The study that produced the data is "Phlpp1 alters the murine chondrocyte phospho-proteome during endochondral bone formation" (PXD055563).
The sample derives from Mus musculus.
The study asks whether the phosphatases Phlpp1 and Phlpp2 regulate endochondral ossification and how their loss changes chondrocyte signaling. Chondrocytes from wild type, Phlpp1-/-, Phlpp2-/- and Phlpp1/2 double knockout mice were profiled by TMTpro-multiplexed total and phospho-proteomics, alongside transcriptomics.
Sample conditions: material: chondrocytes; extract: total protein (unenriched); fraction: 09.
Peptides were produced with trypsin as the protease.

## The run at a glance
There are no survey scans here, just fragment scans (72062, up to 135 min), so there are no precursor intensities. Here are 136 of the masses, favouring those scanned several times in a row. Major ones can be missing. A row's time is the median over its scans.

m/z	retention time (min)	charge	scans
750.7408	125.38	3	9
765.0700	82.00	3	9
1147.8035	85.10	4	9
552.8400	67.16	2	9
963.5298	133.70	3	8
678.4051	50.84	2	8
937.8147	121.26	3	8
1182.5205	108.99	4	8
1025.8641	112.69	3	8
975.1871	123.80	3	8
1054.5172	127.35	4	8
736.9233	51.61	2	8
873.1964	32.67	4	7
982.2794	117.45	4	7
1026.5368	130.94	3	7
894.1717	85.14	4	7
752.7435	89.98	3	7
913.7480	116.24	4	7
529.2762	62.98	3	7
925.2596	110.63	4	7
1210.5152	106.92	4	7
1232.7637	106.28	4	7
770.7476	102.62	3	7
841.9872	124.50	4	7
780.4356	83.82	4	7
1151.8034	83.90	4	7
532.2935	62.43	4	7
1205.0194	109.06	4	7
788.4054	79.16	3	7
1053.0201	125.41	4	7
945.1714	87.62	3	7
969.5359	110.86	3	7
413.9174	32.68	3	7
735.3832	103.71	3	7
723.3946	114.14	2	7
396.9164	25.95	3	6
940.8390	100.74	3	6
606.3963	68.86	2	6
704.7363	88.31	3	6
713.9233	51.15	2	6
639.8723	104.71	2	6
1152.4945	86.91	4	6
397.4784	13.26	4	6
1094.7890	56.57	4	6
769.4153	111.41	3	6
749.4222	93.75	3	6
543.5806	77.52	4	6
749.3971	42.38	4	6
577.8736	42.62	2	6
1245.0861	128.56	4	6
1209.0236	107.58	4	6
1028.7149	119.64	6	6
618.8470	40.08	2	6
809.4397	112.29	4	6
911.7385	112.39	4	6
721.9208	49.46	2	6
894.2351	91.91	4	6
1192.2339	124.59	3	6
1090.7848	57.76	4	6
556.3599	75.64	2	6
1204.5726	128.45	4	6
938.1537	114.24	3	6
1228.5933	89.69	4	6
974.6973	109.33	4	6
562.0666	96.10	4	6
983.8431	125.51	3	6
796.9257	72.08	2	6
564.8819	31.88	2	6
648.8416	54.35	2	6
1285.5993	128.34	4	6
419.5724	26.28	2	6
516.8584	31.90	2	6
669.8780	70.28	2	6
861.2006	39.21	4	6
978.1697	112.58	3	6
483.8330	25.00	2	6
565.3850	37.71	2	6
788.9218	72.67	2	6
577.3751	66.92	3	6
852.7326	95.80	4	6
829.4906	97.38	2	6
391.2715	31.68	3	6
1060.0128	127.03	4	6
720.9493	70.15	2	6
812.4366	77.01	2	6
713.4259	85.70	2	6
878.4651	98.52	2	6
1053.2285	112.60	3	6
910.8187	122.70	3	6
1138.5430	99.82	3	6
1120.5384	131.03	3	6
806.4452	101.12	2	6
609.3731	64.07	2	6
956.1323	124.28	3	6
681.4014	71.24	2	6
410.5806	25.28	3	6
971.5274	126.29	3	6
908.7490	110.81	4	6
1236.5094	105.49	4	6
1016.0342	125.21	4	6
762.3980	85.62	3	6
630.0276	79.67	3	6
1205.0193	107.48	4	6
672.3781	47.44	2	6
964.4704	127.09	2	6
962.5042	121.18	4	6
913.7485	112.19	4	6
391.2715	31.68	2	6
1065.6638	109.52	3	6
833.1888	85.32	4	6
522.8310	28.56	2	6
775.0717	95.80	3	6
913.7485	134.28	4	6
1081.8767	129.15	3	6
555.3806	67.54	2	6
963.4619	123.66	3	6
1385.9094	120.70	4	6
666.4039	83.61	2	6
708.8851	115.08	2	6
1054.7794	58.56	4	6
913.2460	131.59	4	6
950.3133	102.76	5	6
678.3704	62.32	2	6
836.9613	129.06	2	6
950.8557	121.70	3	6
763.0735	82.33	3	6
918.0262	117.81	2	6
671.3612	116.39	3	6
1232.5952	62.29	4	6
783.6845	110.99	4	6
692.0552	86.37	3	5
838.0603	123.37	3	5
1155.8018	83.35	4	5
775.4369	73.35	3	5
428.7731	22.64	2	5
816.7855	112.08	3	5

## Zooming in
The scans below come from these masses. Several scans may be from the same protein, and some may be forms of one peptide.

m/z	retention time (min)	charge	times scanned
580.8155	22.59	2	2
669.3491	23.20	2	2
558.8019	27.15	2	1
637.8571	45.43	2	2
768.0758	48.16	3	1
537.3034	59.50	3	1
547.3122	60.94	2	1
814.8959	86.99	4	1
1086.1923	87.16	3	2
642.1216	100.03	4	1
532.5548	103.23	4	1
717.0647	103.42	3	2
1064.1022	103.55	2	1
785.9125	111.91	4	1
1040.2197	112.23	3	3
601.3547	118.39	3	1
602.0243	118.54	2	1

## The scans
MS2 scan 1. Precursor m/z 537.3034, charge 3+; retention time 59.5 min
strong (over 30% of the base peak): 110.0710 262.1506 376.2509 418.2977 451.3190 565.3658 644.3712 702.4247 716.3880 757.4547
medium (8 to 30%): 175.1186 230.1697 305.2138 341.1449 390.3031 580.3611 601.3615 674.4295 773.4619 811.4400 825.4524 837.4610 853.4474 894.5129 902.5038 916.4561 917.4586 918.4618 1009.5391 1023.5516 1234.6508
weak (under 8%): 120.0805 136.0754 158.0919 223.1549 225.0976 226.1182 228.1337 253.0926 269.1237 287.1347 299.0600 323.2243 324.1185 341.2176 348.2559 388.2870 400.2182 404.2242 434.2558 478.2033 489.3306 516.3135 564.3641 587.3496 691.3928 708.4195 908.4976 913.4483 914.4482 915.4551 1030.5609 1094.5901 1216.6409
Candidate peptides: {"[+304.2071]-APQDHIGAVLER": "99%"}
Fragment ions: 110.07: immonium H, 158.09: y1-17, 175.12: y1, 225.10: internal-DH-28, 226.12: internal-PQ, 228.13: internal-GAV, 253.09: internal-DH, 287.13: y2-17, 305.21: cleaved tag, 341.14: internal-PQD, 341.22: internal-IGAV, 348.26: a1, 376.25: b1, 400.22: y3-17, 478.20: internal-PQDH, 516.31: y4, 587.35: y5, 601.36: b3, 644.37: y6, 716.39: b4, 757.45: y7, 825.45: a5, 853.45: b5, 894.51: y8, 1009.54: y9, 1023.55: b7, 1094.59: b8, 1216.64: y11-18, 1234.65: y11
Likely also present: [+304.2071]-LFHAEQEK[+304.2071], 3+, precursor 537.31. Ions: 451.32: y1, 565.37: b2, 580.36: y2, 702.42: b3, 708.42: y3, 773.46: b4, 837.46: y4, 902.50: b5, 908.50: y5, 1030.56: b6

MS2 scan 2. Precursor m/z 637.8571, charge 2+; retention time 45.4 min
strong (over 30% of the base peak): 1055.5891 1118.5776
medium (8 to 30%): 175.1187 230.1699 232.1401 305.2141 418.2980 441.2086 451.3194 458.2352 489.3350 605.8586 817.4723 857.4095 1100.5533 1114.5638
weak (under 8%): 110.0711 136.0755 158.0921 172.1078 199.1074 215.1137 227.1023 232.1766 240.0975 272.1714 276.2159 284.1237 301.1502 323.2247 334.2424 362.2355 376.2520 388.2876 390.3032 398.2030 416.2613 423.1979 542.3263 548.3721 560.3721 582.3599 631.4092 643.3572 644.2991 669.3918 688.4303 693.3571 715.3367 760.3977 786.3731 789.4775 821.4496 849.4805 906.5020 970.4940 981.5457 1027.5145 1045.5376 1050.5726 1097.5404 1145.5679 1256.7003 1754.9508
Candidate peptides: {"[+304.2071]-LAAAGEPEGR": "99%"}
Fragment ions: 158.09: y1-17, 175.12: y1, 215.11: y2-17, 232.14: y2, 284.12: internal-GEP, 305.21: cleaved tag, 390.30: a1, 418.30: b1, 441.21: y4-17, 458.24: y4, 489.34: b2, 560.37: b3, 631.41: b4, 644.30: y6, 688.43: b5, 715.34: y7, 786.37: y8, 789.48: a6, 817.47: b6, 857.41: y9

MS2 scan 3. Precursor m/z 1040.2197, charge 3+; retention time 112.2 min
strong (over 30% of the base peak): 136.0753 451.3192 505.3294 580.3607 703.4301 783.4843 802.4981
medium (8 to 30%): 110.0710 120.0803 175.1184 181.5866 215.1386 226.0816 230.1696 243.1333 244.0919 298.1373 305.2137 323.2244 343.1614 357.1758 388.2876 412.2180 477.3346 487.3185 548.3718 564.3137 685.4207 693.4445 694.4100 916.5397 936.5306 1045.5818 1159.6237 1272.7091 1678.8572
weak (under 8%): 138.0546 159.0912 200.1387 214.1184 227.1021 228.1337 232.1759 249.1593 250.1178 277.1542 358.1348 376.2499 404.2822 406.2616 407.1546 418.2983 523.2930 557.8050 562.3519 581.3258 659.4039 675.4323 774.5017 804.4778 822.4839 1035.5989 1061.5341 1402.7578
Candidate peptides: {"[+304.2071]-SIPTVNENLENYYLEVNELEK[+304.2071]": "99%"}
Fragment ions: 136.08: immonium Y, 200.14: internal-NL-28, 214.12: internal-VN, 215.14: internal-LE-28, 226.08: internal-NE-18, 228.13: internal-NL, 243.13: internal-LE, 244.09: internal-NE, 249.16: internal-YL-28, 277.15: internal-YL, 305.21: cleaved tag, 343.16: internal-VNE, 357.18: internal-ENL, 358.13: internal-NEN, 407.15: internal-ENY, 412.22: internal-PTVN, 451.32: y1, 477.33: a2, 487.32: b2-18, 505.33: b2, 562.35: y2-18, 580.36: y2, 675.43: y3-18, 685.42: b4-18, 693.44: y3, 703.43: b4, 774.50: a5, 802.50: b5, 804.48: y4-18, 822.48: y4, 916.54: b6, 936.53: y5, 1035.60: y6, 1045.58: b7, 1159.62: b8, 1272.71: b9, 1678.86: b12

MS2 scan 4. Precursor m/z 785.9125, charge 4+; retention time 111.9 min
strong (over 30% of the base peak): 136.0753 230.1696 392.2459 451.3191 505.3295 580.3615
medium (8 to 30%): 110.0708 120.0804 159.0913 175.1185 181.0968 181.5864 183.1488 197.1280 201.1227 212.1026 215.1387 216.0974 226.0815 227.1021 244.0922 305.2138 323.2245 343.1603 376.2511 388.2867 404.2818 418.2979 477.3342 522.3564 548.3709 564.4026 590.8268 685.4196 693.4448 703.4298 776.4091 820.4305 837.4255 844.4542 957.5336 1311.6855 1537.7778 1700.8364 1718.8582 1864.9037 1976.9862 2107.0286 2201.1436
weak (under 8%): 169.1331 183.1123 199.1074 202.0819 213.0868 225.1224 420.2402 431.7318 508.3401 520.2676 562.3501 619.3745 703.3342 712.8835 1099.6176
Candidate peptides: {"[+304.2071]-SIPTVNENLENYYLEVNELEK[+304.2071] and a sodium ion in place of a proton (+21.982 Da), position not fixed by the fragments": "40%", "something else": "60%"}
Fragment ions: 136.08: immonium Y, 305.21: cleaved tag, 343.16: internal-EVN, 392.25: b1, 451.32: y1, 477.33: a2, 505.33: b2, 562.35: y2-18, 580.36: y2, 685.42: b4-18, 693.44: y3, 703.43: b4, 1537.78: b11, 1700.84: b12, 1976.99: b14

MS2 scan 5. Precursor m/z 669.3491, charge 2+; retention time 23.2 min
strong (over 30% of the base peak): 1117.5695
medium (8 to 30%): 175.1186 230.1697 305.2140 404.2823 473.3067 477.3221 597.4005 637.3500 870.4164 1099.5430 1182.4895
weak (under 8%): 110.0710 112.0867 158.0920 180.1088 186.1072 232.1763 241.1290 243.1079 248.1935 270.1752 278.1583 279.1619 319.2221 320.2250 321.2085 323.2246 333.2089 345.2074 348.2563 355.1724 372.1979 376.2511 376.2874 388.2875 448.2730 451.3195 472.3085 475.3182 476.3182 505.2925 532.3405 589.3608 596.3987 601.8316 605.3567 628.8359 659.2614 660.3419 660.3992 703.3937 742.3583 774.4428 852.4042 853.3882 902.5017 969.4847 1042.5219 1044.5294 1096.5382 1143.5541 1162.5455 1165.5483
Candidate peptides: {"[+304.2071]-VQGAGGQNM[+15.9949]R": "90%"}
Fragment ions: 112.09: immonium R-17, 158.09: y1-17, 175.12: y1, 305.21: cleaved tag, 372.20: y3-64, 376.29: a1, 404.28: b1, 532.34: b2, 589.36: b3, 637.35: precursor-64(2+), 660.34: precursor-18(2+), 660.40: b4, 742.36: y8-64, 774.44: b6, 870.42: y9-64, 902.50: b7

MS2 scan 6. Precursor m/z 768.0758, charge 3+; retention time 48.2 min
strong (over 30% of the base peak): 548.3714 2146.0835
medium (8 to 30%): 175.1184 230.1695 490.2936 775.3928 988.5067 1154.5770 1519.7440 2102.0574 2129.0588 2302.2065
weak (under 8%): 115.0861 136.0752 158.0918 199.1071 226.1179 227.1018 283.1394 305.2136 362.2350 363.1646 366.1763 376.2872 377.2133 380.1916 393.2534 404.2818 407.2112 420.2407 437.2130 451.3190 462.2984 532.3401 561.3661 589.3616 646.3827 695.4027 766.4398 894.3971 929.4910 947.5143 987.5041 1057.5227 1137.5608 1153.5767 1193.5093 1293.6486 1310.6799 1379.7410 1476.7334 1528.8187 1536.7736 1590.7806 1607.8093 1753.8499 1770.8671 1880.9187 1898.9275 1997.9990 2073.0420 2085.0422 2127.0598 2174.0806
Candidate peptides: {"[+304.2071]-VQYAPERPGPQPTAETTR": "99%"}
Fragment ions: 136.08: immonium Y, 158.09: y1-17, 175.12: y1, 283.14: internal-GPQ, 305.21: cleaved tag, 363.16: internal-QYA, 376.29: a1, 377.21: y3, 380.19: internal-PGPQ, 404.28: b1, 532.34: b2, 695.40: b3, 766.44: b4, 775.39: y7, 1057.52: y10, 1137.56: y11-17, 1154.58: y11, 1293.65: y12-17, 1310.68: y12, 1519.74: y14-17, 1536.77: y14, 1590.78: y15-17, 1607.81: y15, 1753.85: y16-17, 1770.87: y16, 1880.92: y17-18, 1898.93: y17, 2302.21: precursor

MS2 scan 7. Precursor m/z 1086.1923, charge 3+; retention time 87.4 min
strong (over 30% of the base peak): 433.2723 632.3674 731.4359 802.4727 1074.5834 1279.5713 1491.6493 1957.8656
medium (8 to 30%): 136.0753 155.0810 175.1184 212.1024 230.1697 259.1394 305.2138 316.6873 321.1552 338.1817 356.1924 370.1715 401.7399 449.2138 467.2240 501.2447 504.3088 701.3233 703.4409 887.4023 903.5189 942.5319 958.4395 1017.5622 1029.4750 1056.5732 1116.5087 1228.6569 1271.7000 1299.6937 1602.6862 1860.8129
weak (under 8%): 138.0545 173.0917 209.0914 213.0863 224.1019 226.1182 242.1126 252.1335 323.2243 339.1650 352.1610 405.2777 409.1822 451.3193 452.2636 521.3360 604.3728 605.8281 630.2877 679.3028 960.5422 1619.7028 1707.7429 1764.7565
Candidate peptides: {"[+304.2071]-QAQVATGGGPGAPPGSQPDYSAAWAEYYR": "99%"}
Fragment ions: 136.08: immonium Y, 155.08: internal-GP, 173.09: internal-AT, 175.12: y1, 212.10: internal-GGP, 213.09: internal-PD, 224.10: internal-PGS-18, 226.12: internal-QP, 242.11: internal-PGS, 252.13: internal-PPG, 305.21: cleaved tag, 321.16: y2-17, 338.18: y2, 339.17: internal-PPGS, 370.17: internal-PGSQ, 405.28: a1, 433.27: b1, 467.22: internal-PPGSQ, 501.24: y3, 504.31: b2, 604.37: a3, 630.29: y4, 632.37: b3, 701.32: y5, 703.44: a4, 731.44: b4, 802.47: b5, 887.40: y6, 903.52: b6, 942.53: b7-18, 958.44: y7, 960.54: b7, 1017.56: b8, 1029.48: y8, 1056.57: b9-18, 1074.58: b9, 1116.51: y9, 1228.66: b11, 1271.70: a12, 1279.57: y10, 1299.69: b12, 1491.65: y12, 1602.69: y13-17, 1619.70: y13, 1860.81: y16, 1957.87: y17

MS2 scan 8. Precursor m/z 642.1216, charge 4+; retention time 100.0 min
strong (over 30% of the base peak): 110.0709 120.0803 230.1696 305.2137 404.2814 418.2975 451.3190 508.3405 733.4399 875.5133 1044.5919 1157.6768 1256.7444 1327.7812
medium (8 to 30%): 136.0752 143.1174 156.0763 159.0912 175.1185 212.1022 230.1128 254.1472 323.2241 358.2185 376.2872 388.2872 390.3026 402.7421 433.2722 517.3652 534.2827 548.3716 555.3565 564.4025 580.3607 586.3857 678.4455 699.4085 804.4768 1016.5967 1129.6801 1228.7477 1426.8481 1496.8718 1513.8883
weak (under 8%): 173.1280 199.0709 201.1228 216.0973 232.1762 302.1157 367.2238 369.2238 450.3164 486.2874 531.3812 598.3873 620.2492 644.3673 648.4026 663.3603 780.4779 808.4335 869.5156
Candidate peptides: {"[+304.2071]-VRPLNC[+57.0215]IVAVSQNMGIGK[+304.2071] isolated at M+1": "98%"}
Fragment ions: 216.10: internal-SQ, 305.21: cleaved tag, 376.29: a1, 404.28: b1, 451.32: y1, 508.34: y2, 678.45: y4, 1016.60: a6, 1044.59: b6, 1129.68: a7, 1157.68: b7, 1228.75: a8, 1256.74: b8, 1327.78: b9, 1426.85: b10, 1513.89: b11

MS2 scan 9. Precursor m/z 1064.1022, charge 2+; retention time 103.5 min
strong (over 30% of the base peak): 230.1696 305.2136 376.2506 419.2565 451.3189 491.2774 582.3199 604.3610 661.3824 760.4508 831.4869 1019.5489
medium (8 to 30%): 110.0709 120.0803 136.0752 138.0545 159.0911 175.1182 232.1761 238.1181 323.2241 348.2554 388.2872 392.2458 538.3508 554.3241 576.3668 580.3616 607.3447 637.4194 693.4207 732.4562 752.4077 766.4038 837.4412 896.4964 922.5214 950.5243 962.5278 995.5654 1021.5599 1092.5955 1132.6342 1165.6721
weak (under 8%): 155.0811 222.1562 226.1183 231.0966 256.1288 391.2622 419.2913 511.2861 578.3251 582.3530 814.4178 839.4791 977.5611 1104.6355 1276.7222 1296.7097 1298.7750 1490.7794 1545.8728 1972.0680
Candidate peptides: {"[+304.2071]-ADIGVAMGIVGSDVSK[+304.2071]": "99%"}
Fragment ions: 305.21: cleaved tag, 348.26: a1, 376.25: b1, 451.32: y1, 491.28: b2, 538.35: y2, 576.37: a3, 604.36: b3, 637.42: y3, 661.38: b4, 732.46: a5, 760.45: b5, 831.49: b6, 839.48: y5, 896.50: y6, 962.53: b7, 977.56: y7-18, 995.57: y7, 1019.55: b8, 1104.64: a9, 1132.63: b9, 1165.67: y9, 1296.71: y10, 1490.78: b13

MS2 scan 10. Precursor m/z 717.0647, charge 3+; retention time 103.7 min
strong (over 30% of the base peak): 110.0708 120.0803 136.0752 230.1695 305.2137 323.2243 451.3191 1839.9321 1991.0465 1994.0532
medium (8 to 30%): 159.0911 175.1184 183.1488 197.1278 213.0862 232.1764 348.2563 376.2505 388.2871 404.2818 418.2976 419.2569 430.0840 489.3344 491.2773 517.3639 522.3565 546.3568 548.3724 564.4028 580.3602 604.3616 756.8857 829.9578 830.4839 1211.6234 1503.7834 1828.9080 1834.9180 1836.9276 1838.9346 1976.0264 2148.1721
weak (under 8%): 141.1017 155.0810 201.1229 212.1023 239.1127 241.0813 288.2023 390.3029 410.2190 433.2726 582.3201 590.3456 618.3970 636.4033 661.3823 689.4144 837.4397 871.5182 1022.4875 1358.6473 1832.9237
Candidate peptides: none found

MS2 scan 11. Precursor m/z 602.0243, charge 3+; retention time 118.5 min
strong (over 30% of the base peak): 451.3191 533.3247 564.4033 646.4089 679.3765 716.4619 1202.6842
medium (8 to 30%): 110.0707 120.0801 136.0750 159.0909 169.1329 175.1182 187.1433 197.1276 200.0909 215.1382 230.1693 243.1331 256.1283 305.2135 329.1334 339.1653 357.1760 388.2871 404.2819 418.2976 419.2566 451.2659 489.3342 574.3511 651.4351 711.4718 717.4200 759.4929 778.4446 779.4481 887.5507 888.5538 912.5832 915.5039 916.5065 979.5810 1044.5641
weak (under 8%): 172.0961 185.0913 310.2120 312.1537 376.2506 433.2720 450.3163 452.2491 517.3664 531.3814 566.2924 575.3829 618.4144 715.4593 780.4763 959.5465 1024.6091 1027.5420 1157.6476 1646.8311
Candidate peptides: {"[+304.2071]-VEILQHVIDYIR isolated at M+2": "99%"}
Fragment ions: 110.07: immonium H, 136.08: immonium Y, 175.12: y1, 305.21: cleaved tag, 404.28: b1, 451.27: y3, 533.32: b2, 566.29: y4, 618.41: a3, 646.41: b3, 679.38: y5, 759.49: b4, 778.44: y6, 779.45: y6 iso1, 887.55: b5, 888.55: b5 iso1, 915.50: y7, 916.51: y7 iso1, 1024.61: b6

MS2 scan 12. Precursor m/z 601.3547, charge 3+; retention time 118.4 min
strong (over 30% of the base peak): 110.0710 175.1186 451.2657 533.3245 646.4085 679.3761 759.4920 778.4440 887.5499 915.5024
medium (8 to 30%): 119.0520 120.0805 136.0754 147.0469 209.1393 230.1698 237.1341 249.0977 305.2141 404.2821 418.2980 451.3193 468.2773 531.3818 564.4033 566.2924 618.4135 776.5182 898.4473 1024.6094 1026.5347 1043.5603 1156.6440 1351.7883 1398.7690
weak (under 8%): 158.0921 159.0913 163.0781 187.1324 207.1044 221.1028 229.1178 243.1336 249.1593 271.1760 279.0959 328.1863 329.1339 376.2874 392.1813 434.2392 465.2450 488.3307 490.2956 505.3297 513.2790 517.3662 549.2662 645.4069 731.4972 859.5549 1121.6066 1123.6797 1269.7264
Candidate peptides: {"[+304.2071]-VEILQHVIDYIR": "99%"}
Fragment ions: 110.07: immonium H, 136.08: immonium Y, 158.09: y1-17, 175.12: y1, 209.14: internal-HV-28, 229.12: internal-ID, 237.13: internal-HV, 243.13: internal-EI, 271.18: y2-17, 279.10: internal-DY, 305.21: cleaved tag, 328.19: internal-VID, 376.29: a1, 392.18: internal-IDY, 404.28: b1, 434.24: y3-17, 451.27: y3, 465.25: internal-HVID, 505.33: a2, 513.28: y8-18(2+), 533.32: b2, 549.27: y4-17, 566.29: y4, 618.41: a3, 646.41: b3, 679.38: y5, 731.50: a4, 759.49: b4, 778.44: y6, 859.55: a5, 887.55: b5, 915.50: y7, 1024.61: b6, 1026.53: y8-17, 1043.56: y8, 1123.68: b7, 1156.64: y9, 1269.73: y10, 1351.79: b9, 1398.77: y11

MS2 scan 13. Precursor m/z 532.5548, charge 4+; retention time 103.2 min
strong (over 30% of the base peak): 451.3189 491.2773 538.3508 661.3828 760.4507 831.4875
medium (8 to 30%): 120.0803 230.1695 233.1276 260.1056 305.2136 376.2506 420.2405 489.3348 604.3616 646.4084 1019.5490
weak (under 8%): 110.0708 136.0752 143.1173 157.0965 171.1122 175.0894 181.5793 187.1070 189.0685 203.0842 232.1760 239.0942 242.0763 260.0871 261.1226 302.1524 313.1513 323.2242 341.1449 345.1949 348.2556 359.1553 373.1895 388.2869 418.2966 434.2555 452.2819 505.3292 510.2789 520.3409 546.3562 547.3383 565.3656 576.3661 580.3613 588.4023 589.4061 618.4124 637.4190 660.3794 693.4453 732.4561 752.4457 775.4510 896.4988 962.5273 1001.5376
The same neutral mass as scan 9, at another charge and at about the same time. The peaks in common include scan 9's b5, b6, b7, b8, y1, y2, y3 and y6.
Candidate peptides: {"[+304.2071]-ADIGVAMGIVGSDVSK[+304.2071]": "99%"}
Fragment ions: 143.12: internal-IG-28, 157.10: internal-GV, 171.11: internal-IG, 175.09: internal-AM-28, 187.11: internal-VS, 189.07: internal-MG, 203.08: internal-AM, 242.08: internal-GSD-18, 260.09: internal-GSD, 260.11: internal-AMG, 302.15: internal-VAM, 305.21: cleaved tag, 348.26: a1, 359.16: internal-VGSD, 373.19: internal-AMGI, 376.25: b1, 420.24: y5(2+), 451.32: y1, 491.28: b2, 520.34: y2-18, 538.35: y2, 576.37: a3, 604.36: b3, 637.42: y3, 661.38: b4, 732.46: a5, 752.45: y4, 760.45: b5, 831.49: b6, 896.50: y6, 962.53: b7, 1001.54: b8-18, 1019.55: b8

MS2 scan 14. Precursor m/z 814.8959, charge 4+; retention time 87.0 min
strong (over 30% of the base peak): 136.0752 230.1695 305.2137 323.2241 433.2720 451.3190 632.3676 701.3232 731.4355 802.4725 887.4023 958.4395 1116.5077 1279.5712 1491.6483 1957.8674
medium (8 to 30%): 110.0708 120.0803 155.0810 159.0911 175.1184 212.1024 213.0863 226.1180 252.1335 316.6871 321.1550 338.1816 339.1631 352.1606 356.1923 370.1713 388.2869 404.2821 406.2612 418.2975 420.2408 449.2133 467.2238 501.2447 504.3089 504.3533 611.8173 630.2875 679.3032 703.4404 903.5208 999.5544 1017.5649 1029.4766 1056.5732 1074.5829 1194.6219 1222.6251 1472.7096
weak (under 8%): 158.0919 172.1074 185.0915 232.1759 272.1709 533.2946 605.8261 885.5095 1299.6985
The same neutral mass as scan 7, at another charge and at about the same time. Recurring here: scan 7's y5, y6, y7, y8, y9, y10, y12 and y17.
Candidate peptides: {"[+304.2071]-QAQVATGGGPGAPPGSQPDYSAAWAEYYR": "99%"}
Fragment ions: 136.08: immonium Y, 155.08: internal-GP, 158.09: y1-17, 159.09: immonium W, 175.12: y1, 185.09: internal-PD-28, 212.10: internal-GGP, 213.09: internal-PD, 226.12: internal-QP, 252.13: internal-PPG, 305.21: cleaved tag, 321.16: y2-17, 338.18: y2, 339.16: internal-PPGS, 370.17: internal-PGSQ, 433.27: b1, 467.22: internal-PPGSQ, 501.24: y3, 504.31: b2, 630.29: y4, 632.37: b3, 701.32: y5, 703.44: a4, 731.44: b4, 802.47: b5, 885.51: b6-18, 887.40: y6, 903.52: b6, 958.44: y7, 999.55: b8-18, 1017.56: b8, 1029.48: y8, 1056.57: b9-18, 1074.58: b9, 1116.51: y9, 1279.57: y10, 1299.70: b12, 1491.65: y12, 1957.87: y17

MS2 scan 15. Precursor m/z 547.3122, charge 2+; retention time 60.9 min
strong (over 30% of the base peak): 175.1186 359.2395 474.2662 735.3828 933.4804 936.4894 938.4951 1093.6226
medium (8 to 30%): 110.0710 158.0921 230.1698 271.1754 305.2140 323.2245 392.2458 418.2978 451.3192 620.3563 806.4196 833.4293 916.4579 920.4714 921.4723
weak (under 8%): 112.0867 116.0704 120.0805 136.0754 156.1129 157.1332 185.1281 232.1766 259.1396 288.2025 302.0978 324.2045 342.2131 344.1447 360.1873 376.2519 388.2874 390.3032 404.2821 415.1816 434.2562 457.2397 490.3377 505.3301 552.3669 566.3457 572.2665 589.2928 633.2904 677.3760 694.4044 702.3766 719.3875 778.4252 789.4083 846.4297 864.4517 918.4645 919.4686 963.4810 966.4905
Candidate peptides: {"[+304.2071]-SLDDALR": "99%"}
Fragment ions: 112.09: immonium R-17, 158.09: y1-17, 175.12: y1, 271.18: y2-17, 288.20: y2, 302.10: internal-DDA, 305.21: cleaved tag, 342.21: y3-17, 344.14: internal-LDD, 359.24: y3, 392.25: b1, 415.18: internal-LDDA, 457.24: y4-17, 474.27: y4, 505.33: b2, 572.27: y5-17, 589.29: y5, 620.36: b3, 702.38: y6, 735.38: b4, 778.43: a5, 806.42: b5, 1093.62: precursor

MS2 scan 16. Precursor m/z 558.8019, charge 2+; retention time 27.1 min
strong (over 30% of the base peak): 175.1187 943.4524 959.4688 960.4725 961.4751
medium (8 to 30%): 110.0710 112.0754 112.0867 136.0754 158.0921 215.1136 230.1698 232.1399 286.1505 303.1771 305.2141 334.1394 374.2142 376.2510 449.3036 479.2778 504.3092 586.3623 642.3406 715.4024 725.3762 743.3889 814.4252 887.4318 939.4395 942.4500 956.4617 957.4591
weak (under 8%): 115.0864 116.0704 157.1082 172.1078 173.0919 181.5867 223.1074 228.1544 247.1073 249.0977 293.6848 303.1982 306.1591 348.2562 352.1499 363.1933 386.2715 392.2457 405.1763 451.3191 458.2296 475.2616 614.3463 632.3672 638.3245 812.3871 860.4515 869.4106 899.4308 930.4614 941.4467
Candidate peptides: {"[+304.2071]-SSYTAAGR": "99%"}
Fragment ions: 112.09: immonium R-17, 136.08: immonium Y, 157.11: y1-18, 158.09: y1-17, 175.12: y1, 215.11: y2-17, 232.14: y2, 286.15: y3-17, 303.18: y3, 305.21: cleaved tag, 334.14: internal-SYT-18, 352.15: internal-SYT, 374.21: y4, 392.25: b1, 475.26: y5, 479.28: b2, 614.35: a3, 638.32: y6, 642.34: b3, 725.38: b4-18, 743.39: b4, 814.43: b5

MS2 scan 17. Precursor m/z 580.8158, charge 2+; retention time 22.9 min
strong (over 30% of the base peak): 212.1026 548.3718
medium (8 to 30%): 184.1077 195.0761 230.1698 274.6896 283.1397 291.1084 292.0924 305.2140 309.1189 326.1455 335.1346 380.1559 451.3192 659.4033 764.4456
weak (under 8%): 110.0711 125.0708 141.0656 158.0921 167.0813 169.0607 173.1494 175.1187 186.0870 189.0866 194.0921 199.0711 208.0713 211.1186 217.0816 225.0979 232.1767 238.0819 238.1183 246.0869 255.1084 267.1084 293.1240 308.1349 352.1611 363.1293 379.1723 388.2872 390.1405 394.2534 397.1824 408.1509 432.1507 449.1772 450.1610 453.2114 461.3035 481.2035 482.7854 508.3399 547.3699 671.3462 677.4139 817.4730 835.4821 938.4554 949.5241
Candidate peptides: {"NPNASEPK[+304.2071]": "99%"}
Fragment ions: 158.09: internal-NA-28, 184.11: a2, 186.09: internal-NA, 189.09: internal-SE-28, 194.09: b2-18, 195.08: b2-17, 199.07: internal-SE-18, 212.10: b2, 217.08: internal-SE, 283.14: internal-PNA, 305.21: cleaved tag, 308.13: b3-18, 309.12: b3-17, 326.15: b3, 379.17: b4-18, 380.16: b4-17, 397.18: b4, 451.32: y1, 548.37: y2, 659.40: y3-18, 677.41: y3, 764.45: y4, 817.47: y5-18, 835.48: y5, 949.52: y6

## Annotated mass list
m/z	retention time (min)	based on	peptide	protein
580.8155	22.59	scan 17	NPNASEPK[+304.2071]	Atp1a1
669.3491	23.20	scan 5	[+304.2071]-VQGAGGQNM[+15.9949]R	Gnl2
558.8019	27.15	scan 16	[+304.2071]-SSYTAAGR	Nln
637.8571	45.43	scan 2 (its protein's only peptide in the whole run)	[+304.2071]-LAAAGEPEGR	Tmem41a (rests on one peptide)
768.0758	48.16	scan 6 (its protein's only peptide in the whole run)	[+304.2071]-VQYAPERPGPQPTAETTR	Arrb1 (rests on one peptide)
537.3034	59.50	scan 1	[+304.2071]-APQDHIGAVLER	Gnl2
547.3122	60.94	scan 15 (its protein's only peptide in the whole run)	[+304.2071]-SLDDALR	Dhfr (or a close relative) (rests on one peptide)
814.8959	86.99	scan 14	[+304.2071]-QAQVATGGGPGAPPGSQPDYSAAWAEYYR	Khsrp
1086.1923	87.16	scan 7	[+304.2071]-QAQVATGGGPGAPPGSQPDYSAAWAEYYR	Khsrp
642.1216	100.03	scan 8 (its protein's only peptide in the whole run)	[+304.2071]-VRPLNC[+57.0215]IVAVSQNMGIGK[+304.2071] isolated at M+1	Dhfr (rests on one peptide)
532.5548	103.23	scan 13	[+304.2071]-ADIGVAMGIVGSDVSK[+304.2071]	Atp1a1
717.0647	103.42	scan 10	no label	-
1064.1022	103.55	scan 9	[+304.2071]-ADIGVAMGIVGSDVSK[+304.2071]	Atp1a1
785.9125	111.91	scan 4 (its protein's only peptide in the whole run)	[+304.2071]-SIPTVNENLENYYLEVNELEK[+304.2071] and a sodium ion in place of a proton (+21.982 Da), position not fixed by the fragments (only a guess)	Lum, if the peptide is right (rests on one peptide)
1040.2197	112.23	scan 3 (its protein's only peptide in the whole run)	[+304.2071]-SIPTVNENLENYYLEVNELEK[+304.2071]	Lum (rests on one peptide)
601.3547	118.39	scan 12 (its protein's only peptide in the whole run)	[+304.2071]-VEILQHVIDYIR	Id1 (rests on one peptide)
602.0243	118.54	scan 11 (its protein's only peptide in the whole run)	[+304.2071]-VEILQHVIDYIR isolated at M+2	Id1 (rests on one peptide)

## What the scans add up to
- Scans 1 and 5: 2 peptides of Nucleolar GTP-binding protein 2 (Gnl2, Q99LH1). These scans cover residues 24-33 and 389-400 of its 728 residues.
- Scans 8 and 15: 2 peptides of Dihydrofolate reductase (Dhfr, P00375). These scans cover residues 2-19 and 93-99 of its 187 residues. 1 of the peptides could also come from a close relative.
- Scans 9, 13 and 17: 2 peptides of Sodium/potassium-transporting ATPase subunit alpha-1 (Atp1a1, Q8VDN2). These scans cover residues 495-502 and 728-743 of its 1023 residues.